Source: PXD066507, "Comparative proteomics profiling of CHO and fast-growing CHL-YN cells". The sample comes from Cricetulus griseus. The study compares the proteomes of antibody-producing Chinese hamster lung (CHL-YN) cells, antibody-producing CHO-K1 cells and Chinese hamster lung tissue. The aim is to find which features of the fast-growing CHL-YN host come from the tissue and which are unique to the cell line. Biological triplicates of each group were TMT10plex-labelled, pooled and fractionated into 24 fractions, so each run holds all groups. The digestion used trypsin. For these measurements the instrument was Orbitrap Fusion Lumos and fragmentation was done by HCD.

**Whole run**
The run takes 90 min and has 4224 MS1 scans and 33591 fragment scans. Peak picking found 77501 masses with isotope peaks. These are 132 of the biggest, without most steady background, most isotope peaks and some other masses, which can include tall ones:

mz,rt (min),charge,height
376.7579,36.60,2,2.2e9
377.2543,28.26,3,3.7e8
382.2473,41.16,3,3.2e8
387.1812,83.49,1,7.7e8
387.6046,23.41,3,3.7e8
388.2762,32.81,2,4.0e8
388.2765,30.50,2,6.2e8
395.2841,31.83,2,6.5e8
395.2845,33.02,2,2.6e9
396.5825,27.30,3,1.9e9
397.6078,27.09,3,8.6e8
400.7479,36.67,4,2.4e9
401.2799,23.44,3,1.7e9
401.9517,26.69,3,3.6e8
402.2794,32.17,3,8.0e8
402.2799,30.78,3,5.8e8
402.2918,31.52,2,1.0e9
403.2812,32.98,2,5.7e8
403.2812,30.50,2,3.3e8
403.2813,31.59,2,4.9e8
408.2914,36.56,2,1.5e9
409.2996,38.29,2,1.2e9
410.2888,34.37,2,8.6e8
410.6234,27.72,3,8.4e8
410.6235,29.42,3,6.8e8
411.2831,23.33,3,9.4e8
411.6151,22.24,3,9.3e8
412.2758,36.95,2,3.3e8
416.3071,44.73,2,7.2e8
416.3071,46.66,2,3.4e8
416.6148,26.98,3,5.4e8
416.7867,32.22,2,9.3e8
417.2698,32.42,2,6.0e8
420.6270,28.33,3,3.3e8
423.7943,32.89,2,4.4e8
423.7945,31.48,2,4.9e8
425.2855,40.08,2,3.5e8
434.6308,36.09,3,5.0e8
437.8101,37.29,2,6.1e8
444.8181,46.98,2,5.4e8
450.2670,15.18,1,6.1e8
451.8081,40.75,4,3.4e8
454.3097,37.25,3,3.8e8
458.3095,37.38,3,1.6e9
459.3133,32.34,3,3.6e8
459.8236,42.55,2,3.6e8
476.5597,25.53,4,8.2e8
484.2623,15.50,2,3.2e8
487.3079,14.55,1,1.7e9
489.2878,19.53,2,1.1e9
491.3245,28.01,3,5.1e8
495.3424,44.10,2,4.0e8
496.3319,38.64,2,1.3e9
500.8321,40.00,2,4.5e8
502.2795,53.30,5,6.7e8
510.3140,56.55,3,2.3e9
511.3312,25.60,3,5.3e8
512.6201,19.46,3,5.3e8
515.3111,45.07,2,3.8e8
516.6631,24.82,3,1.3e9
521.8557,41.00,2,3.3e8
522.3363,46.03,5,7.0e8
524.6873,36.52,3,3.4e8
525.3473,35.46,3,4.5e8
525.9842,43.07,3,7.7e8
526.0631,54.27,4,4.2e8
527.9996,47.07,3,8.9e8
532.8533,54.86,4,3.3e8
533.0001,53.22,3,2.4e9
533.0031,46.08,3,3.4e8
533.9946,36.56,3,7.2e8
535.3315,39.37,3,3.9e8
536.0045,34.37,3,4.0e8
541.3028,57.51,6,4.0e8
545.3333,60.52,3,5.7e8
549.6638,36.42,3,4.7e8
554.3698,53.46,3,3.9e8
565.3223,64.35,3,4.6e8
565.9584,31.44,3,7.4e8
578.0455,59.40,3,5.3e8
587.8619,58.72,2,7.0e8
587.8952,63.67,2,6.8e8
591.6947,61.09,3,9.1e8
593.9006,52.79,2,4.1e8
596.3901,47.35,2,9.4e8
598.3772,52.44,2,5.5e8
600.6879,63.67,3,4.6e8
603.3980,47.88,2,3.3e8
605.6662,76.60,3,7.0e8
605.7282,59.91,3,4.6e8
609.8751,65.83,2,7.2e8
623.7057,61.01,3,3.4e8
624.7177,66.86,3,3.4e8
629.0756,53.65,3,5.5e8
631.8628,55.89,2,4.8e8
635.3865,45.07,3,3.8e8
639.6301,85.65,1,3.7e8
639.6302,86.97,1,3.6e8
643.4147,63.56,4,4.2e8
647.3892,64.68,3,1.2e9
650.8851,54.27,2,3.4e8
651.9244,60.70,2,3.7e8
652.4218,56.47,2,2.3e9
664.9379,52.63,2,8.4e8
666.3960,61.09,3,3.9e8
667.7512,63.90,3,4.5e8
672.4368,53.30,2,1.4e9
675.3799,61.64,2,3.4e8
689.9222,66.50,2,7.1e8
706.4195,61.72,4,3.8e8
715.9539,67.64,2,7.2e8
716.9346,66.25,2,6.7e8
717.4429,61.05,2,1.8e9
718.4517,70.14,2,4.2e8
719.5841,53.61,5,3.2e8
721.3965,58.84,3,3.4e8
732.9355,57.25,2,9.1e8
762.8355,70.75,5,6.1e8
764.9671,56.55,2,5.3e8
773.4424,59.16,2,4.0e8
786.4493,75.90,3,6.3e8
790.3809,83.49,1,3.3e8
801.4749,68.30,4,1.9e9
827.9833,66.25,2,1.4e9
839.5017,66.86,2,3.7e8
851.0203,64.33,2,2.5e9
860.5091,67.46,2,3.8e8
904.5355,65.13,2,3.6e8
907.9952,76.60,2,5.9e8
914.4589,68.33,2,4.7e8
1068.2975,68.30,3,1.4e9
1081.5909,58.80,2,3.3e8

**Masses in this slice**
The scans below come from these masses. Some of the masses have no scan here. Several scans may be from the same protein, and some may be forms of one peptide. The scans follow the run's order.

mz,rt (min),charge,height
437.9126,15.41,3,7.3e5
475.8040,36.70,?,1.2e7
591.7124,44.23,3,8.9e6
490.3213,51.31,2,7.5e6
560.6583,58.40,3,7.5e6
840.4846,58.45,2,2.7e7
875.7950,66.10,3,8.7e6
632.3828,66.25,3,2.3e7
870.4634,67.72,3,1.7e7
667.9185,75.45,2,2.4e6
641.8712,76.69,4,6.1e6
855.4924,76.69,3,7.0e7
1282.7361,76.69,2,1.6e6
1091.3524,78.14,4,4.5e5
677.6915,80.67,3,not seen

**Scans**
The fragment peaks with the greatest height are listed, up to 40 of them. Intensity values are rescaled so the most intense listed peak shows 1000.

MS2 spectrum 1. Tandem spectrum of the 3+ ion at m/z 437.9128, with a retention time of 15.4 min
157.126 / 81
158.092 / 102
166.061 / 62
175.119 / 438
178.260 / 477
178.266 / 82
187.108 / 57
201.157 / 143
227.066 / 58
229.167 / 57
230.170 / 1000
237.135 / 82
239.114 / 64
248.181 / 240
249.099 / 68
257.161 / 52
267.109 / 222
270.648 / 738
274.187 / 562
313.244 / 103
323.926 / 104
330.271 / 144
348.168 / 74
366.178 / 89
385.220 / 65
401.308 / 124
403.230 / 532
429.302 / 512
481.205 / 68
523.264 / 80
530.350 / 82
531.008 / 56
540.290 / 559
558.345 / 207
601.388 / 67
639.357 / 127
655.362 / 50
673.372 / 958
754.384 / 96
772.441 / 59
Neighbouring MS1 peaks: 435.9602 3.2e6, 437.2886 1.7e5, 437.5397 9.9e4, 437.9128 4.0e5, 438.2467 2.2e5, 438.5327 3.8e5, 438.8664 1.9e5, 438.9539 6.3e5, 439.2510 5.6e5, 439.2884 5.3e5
Peak identities:
175.119 → y1 +R
274.187 → y2 +V
403.230 → y3 +E
540.290 → y4 +H
270.648 → y4(2+)
639.357 → y5 +V
754.384 → y6 +D
429.302 → b2 +K(tmt)A
558.345 → b3 +E
673.372 → b4 +D
772.441 → b5 +V
158.092 → y1-17
257.161 → y2-17
385.220 → y3-18
523.264 → y4-17
655.362 → b4-18
330.271 → a1
401.308 → a2
530.350 → a3
237.135 → int. VH
239.114 → int. HE-28
249.099 → int. HE-18
267.109 → int. HE
348.168 → int. VHE-18
366.178 → int. VHE
481.205 → int. EDVH
230.170 → cleaved tag
Peptide candidates:
* K(tmt)AEDVHEVR (prob. 95%)
From: Pyruvate kinase (Pkm, A0A9J7K853)

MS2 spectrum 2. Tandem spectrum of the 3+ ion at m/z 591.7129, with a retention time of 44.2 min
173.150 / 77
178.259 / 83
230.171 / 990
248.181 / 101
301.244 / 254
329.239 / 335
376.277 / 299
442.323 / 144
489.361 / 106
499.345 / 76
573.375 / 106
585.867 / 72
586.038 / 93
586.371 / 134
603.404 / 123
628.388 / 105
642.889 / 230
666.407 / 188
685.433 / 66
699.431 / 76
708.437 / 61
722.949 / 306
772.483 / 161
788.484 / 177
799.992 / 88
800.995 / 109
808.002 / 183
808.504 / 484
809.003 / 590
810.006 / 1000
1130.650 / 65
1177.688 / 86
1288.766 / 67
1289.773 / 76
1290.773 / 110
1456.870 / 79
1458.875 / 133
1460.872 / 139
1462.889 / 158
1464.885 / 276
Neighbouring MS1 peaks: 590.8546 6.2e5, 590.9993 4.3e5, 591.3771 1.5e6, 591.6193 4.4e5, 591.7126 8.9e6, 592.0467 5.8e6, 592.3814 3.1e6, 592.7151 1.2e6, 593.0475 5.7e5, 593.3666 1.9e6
Peak identities:
376.277 → y1 +K(tmt)
489.361 → y2 +I
603.404 → y3 +N
788.484 → y5 +GQ
573.375 → y6(2+) +K(tmt)
666.407 → y8(2+) +GE
722.949 → y9(2+) +L
329.239 → b1 +(tmt)-V
442.323 → b2 +L
499.345 → b3 +G
628.388 → b4 +E
585.867 → b7(2+) +K(tmt)GQ
642.889 → b8(2+) +N
699.431 → b9(2+) +I
586.371 → y3-17
301.244 → a1
586.038 → prec-17(3+)
230.171 → cleaved tag
Peptide candidates:
* (tmt)-VLGEK(tmt)GQNIK(tmt) (prob. 99%)
From: Pyruvate kinase (Pkm, A0A9J7K853)

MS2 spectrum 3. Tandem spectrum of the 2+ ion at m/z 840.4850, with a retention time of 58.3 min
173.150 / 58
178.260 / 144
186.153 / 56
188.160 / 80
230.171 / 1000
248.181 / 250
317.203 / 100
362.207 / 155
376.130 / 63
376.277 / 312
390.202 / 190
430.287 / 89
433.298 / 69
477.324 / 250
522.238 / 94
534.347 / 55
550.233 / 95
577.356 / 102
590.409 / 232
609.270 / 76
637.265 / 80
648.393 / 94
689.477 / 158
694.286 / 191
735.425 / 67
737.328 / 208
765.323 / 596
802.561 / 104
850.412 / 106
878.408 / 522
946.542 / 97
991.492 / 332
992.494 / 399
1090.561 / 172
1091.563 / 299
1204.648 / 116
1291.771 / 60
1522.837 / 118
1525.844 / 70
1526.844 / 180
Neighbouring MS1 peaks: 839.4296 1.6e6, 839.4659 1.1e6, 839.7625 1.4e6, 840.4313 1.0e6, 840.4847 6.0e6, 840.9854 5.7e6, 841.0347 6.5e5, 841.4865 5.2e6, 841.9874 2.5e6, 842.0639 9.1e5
Peak identities:
376.277 → y1 +K(tmt)
477.324 → y2 +T
590.409 → y3 +L
689.477 → y4 +V
802.561 → y5 +I
390.202 → b1 +(tmt)-C(cam)
550.233 → b2 +C(cam)
637.265 → b3 +S
694.286 → b4 +G
765.323 → b5 +A
878.408 → b6 +I
991.492 → b7 +I
1090.561 → b8 +V
362.207 → a1
522.238 → a2
609.270 → a3
737.328 → a5
850.412 → a6
376.130 → int. C(cam)SGA
230.171 → cleaved tag
992.494 → b7 M+1
Peptide candidates:
* (tmt)-C(cam)C(cam)SGAIIVLTK(tmt) (prob. 99%)
From: Pyruvate kinase (Pkm, A0A9J7K853)
Probably co-isolated: (tmt)-SIFASPESVTGK(tmt) (2+, m/z 840.98): b2 430.287, y2 433.298, y3 534.347, b3 577.356, b4 648.393, b5 735.425, y7 946.542

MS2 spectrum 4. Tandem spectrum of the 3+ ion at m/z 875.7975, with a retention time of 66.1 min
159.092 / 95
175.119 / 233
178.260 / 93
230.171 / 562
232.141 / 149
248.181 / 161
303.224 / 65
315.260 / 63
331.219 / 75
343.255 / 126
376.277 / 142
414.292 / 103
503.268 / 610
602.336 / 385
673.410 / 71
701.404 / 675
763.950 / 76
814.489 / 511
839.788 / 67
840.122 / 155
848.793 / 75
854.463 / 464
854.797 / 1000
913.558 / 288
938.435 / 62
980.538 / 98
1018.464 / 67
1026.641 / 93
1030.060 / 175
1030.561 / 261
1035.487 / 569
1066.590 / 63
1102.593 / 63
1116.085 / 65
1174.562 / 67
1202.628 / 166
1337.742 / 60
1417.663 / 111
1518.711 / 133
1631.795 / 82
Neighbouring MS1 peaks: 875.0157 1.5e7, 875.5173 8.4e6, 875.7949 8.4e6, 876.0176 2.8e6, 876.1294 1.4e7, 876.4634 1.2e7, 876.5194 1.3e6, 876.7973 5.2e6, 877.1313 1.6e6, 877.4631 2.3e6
Peak identities:
175.119 → y1 +R
331.219 → b1 +(tmt)-T
503.268 → b3 +GD
602.336 → b4 +V
701.404 → b5 +V
814.489 → b6 +I
913.558 → b7 +V
1026.641 → b8 +L
763.950 → b12(2+)
938.435 → y9-64
1035.487 → y10-64
303.224 → a1
673.410 → a5
854.463 → prec-64(3+)
159.092 → imm(W)
230.171 → cleaved tag
854.797 → prec-64(3+) M+1
Peptide candidates:
* (tmt)-TGDVVIVLTGWRPGSGYTNTM(ox)R (prob. 90%)
From: Pyruvate kinase (Pkm, A0A9J7K853)

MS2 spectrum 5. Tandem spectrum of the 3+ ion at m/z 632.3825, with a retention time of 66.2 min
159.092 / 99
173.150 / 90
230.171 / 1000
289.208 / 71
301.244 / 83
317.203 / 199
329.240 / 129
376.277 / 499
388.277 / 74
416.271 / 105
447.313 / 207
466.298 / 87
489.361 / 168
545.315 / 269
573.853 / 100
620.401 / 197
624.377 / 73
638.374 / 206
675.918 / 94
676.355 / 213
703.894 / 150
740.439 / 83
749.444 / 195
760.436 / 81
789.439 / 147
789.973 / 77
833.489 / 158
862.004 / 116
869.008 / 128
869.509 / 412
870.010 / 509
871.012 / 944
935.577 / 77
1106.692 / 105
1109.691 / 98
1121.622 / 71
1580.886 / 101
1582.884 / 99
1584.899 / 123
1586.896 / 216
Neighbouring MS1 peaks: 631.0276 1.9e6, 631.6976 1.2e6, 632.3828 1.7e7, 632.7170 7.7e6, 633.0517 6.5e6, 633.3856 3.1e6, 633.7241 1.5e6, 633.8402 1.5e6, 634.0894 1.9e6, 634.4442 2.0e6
Peak identities:
376.277 → y1 +K(tmt)
489.361 → y2 +I
620.401 → y3 +M
749.444 → y4 +E
675.918 → y7(2+) +MLK(tmt)
740.439 → y8(2+) +E
789.973 → y9(2+) +V
317.203 → b1 +(tmt)-S
416.271 → b2 +V
545.315 → b3 +E
676.355 → b4 +M
789.439 → b5 +L
573.853 → b6(2+) +K(tmt)
638.374 → b7(2+) +E
703.894 → b8(2+) +M
760.436 → b9(2+) +I
289.208 → a1
388.277 → a2
230.171 → cleaved tag
Peptide candidates:
* (tmt)-SVEMLK(tmt)EMIK(tmt) (prob. 99%)
From: Pyruvate kinase (Pkm, A0A9J7K853)

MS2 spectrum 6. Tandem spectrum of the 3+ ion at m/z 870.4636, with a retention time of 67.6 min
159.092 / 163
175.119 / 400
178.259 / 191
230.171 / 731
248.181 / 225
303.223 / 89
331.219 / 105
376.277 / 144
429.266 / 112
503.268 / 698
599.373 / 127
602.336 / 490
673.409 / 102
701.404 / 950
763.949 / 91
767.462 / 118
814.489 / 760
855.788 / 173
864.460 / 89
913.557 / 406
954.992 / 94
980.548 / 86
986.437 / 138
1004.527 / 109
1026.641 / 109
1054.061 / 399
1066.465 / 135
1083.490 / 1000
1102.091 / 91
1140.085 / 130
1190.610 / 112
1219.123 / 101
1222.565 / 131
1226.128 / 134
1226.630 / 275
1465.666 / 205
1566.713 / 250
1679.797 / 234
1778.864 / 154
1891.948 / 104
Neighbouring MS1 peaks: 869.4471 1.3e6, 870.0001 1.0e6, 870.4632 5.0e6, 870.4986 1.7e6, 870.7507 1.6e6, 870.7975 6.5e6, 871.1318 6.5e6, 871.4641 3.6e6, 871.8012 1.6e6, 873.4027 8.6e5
Relative to scan 4, this peptide measures about 16.00 Da lighter. Shared peaks include scan 4's b3, b4, b5, b6, b7, b8, b12(2+) and y1.
Peak identities:
175.119 → y1 +R
986.437 → y9
1083.490 → y10 +P
954.992 → y17(2+)
1004.527 → y18(2+) +V
1054.061 → y19(2+) +V
1140.085 → y21(2+) +GD
331.219 → b1 +(tmt)-T
503.268 → b3 +GD
602.336 → b4 +V
701.404 → b5 +V
814.489 → b6 +I
913.557 → b7 +V
1026.641 → b8 +L
763.949 → b12(2+)
1102.091 → b19(2+)
1066.465 → y10-17
1222.565 → y11-17
1465.666 → y13-17
1566.713 → y14-17
1679.797 → y15-17
1778.864 → y16-17
1891.948 → y17-17
303.223 → a1
673.409 → a5
864.460 → prec-18(3+)
159.092 → imm(W)
230.171 → cleaved tag
Peptide candidates:
* (tmt)-TGDVVIVLTGWRPGSGYTNTMR (prob. 99%)
From: Pyruvate kinase (Pkm, A0A9J7K853)

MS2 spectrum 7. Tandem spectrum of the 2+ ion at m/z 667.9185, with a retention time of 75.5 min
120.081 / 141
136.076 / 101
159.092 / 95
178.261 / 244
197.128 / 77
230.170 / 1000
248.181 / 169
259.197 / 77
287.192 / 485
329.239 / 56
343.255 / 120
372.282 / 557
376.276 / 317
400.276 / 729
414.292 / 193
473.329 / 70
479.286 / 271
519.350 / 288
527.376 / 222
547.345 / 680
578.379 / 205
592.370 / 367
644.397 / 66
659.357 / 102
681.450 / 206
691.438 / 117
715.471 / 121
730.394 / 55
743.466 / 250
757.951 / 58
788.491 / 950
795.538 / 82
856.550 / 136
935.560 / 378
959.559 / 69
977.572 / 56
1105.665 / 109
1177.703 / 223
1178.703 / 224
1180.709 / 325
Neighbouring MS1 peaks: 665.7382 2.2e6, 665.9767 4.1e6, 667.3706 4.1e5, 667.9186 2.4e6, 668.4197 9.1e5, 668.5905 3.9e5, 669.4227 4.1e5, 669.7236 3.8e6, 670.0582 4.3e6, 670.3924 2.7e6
Peak identities:
376.276 → y1 +K(tmt)
479.286 → y2 +C
592.370 → y3 +L
691.438 → y4 +V
788.491 → y5 +P
935.560 → y6 +F
287.192 → b1 +(tmt)-G
400.276 → b2 +I
547.345 → b3 +F
644.397 → b4 +P
743.466 → b5 +V
856.550 → b6 +L
959.559 → b7 +C
259.197 → a1
372.282 → a2
519.350 → a3
715.471 → a5
197.128 → int. PV
120.081 → imm(F)
230.170 → cleaved tag
Peptide candidates:
* (tmt)-GIFPVLCK(tmt) (prob. 99%)
From: Pyruvate kinase (Pkm, A0A9J7K853)

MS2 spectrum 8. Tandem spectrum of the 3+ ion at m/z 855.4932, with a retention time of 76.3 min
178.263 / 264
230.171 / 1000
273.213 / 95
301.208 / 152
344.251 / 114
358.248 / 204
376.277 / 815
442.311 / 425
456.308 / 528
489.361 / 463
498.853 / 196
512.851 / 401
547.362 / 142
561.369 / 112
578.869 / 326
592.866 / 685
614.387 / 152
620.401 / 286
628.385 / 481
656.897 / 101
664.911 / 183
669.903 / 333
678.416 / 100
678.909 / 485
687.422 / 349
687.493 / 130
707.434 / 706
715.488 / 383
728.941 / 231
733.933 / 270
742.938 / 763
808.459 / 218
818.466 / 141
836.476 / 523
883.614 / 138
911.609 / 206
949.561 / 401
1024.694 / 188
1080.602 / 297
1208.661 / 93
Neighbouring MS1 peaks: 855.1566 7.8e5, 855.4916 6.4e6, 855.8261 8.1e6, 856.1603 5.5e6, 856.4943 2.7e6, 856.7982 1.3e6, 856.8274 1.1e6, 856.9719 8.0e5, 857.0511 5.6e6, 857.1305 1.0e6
Peak identities:
376.277 → y1 +K(tmt)
489.361 → y2 +I
620.401 → y3 +M
707.434 → y4 +S
836.476 → y5 +E
949.561 → y6 +L
1080.602 → y7 +M
1208.661 → y8 +Q
301.208 → b1 +(tmt)-A
715.488 → b3 +GK(tmt)
358.248 → b3(2+)
911.609 → b5 +PV
456.308 → b5(2+)
1024.694 → b6 +I
512.851 → b6(2+)
592.866 → b7(2+) +C(cam)
628.385 → b8(2+) +A
678.909 → b9(2+) +T
742.938 → b10(2+) +Q
808.459 → b11(2+) +M
818.466 → y5-18
669.903 → b9-18(2+)
733.933 → b10-18(2+)
273.213 → a1
687.493 → a3
883.614 → a5
230.171 → cleaved tag
Peptide candidates:
* (tmt)-AGK(tmt)PVIC(cam)ATQMLESMIK(tmt) (prob. 99%)
From: Pyruvate kinase (Pkm, A0A9J7K853)

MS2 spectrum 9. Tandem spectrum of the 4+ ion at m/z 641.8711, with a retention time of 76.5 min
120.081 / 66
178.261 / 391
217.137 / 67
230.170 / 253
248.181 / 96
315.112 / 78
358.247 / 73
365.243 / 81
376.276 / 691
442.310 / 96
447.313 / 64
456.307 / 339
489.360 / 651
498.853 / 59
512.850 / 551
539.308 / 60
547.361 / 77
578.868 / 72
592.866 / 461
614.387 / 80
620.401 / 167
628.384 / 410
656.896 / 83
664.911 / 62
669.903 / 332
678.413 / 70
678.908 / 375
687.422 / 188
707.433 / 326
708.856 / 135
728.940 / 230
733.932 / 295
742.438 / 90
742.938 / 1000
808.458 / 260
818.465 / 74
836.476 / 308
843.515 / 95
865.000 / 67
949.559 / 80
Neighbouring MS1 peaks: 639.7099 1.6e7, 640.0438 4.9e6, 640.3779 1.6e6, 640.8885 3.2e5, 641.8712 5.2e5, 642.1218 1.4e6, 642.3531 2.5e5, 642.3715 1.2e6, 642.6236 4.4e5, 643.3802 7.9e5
Same neutral mass as scan 8, in a different charge state and at about the same time. Recurring here: that scan's b10(2+), b11(2+), y1, y2, y3, y4, y5 and y6.
Peak identities:
376.276 → y1 +K(tmt)
489.360 → y2 +I
620.401 → y3 +M
707.433 → y4 +S
836.476 → y5 +E
949.559 → y6 +L
358.247 → b3(2+) +(tmt)-AGK(tmt)
456.307 → b5(2+) +PV
512.850 → b6(2+) +I
592.866 → b7(2+) +C(cam)
628.384 → b8(2+) +A
678.908 → b9(2+) +T
742.938 → b10(2+) +Q
808.458 → b11(2+) +M
865.000 → b12(2+) +L
818.465 → y5-18
669.903 → b9-18(2+)
733.932 → b10-18(2+)
230.170 → cleaved tag
Peptide candidates:
* (tmt)-AGK(tmt)PVIC(cam)ATQMLESMIK(tmt) (prob. 99%)
From: Pyruvate kinase (Pkm, A0A9J7K853)

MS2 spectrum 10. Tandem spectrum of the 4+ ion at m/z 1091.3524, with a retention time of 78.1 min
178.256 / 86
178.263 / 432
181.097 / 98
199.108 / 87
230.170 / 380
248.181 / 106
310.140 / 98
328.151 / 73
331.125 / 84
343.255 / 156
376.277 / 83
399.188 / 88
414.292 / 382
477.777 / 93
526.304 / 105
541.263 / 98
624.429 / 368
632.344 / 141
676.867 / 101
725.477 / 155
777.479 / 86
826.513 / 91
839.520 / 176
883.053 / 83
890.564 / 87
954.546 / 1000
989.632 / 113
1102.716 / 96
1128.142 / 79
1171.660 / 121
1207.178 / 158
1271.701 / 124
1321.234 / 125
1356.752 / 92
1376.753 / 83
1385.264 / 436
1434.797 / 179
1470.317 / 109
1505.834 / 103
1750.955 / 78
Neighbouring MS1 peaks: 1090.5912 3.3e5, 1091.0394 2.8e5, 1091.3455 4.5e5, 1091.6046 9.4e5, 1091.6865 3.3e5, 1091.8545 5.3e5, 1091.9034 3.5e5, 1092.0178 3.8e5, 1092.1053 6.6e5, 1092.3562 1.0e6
Peak identities:
777.479 → y5
890.564 → y6 +L
989.632 → y7 +V
1102.716 → y8 +I
1750.955 → y14
1128.142 → y16(2+) +FK(tmt)
1171.660 → y17(2+) +S
1207.178 → y18(2+) +A
1271.701 → y19(2+) +E
1321.234 → y20(2+) +V
1356.752 → y21(2+) +A
1385.264 → y22(2+) +G
1434.797 → y23(2+) +V
1470.317 → y24(2+) +A
1505.834 → y25(2+) +A
343.255 → b1 +(tmt)-L
414.292 → b2 +A
624.429 → b4 +PI
725.477 → b5 +T
839.520 → b6 +N
954.546 → b7 +D
1376.753 → y22-17(2+)
181.097 → int. PT-18
199.108 → int. PT
310.140 → int. PTE-18
328.151 → int. PTE
331.125 → int. TND
399.188 → int. PTEA
541.263 → int. PITND
230.170 → cleaved tag
Peptide candidates:
* (tmt)-LAPITNDPTEAAAVGAVEASFK(tmt)C(cam)C(cam)SGAIIVLTK(tmt)SGR (prob. 99%)
From: Pyruvate kinase (Pkm, A0A9J7K853)

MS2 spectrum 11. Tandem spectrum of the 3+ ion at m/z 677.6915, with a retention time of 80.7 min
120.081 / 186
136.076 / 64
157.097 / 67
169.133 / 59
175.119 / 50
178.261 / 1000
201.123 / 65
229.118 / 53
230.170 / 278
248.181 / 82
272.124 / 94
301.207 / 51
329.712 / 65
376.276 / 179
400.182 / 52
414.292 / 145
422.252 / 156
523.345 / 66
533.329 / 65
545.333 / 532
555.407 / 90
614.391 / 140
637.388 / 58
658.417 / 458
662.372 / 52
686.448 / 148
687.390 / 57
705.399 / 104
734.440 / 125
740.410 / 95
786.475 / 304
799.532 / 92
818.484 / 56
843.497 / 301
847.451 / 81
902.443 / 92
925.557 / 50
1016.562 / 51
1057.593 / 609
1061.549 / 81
Peak identities:
175.119 → y1 +R
740.410 → y6
533.329 → b3 +(tmt)-FGV
662.372 → b4 +E
847.451 → b6 +QG
1061.549 → b8 +VD
120.081 → imm(F)
230.170 → cleaved tag
Peptide candidates:
* (tmt)-FGVEQGVDMVFASFIR (prob. 90%)
From: Pyruvate kinase (Pkm, A0A9J7K853)

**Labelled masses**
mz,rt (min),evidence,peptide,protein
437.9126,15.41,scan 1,K(tmt)AEDVHEVR,Pkm
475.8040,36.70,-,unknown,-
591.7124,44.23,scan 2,(tmt)-VLGEK(tmt)GQNIK(tmt),Pkm
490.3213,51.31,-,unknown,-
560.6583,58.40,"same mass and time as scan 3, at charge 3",(tmt)-C(cam)C(cam)SGAIIVLTK(tmt),Pkm
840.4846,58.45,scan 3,(tmt)-C(cam)C(cam)SGAIIVLTK(tmt),Pkm
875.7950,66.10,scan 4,(tmt)-TGDVVIVLTGWRPGSGYTNTM(ox)R,Pkm
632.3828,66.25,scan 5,(tmt)-SVEMLK(tmt)EMIK(tmt),Pkm
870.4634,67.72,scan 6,(tmt)-TGDVVIVLTGWRPGSGYTNTMR,Pkm
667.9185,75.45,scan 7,(tmt)-GIFPVLCK(tmt),Pkm
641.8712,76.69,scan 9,(tmt)-AGK(tmt)PVIC(cam)ATQMLESMIK(tmt),Pkm
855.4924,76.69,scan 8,(tmt)-AGK(tmt)PVIC(cam)ATQMLESMIK(tmt),Pkm
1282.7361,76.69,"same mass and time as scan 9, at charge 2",(tmt)-AGK(tmt)PVIC(cam)ATQMLESMIK(tmt),Pkm
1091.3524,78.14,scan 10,(tmt)-LAPITNDPTEAAAVGAVEASFK(tmt)C(cam)C(cam)SGAIIVLTK(tmt)SGR,Pkm
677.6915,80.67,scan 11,(tmt)-FGVEQGVDMVFASFIR,Pkm

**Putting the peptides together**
- Scans 1, 2, 3, 4, 5, 6, 7, 8, 9, 10 and 11: 9 peptides of Pyruvate kinase (Pkm, A0A9J7K853). These scans cover residues 117-126, 291-315, 317-326, 380-396, 461-496, 528-535 and 565-586 of its 591 residues.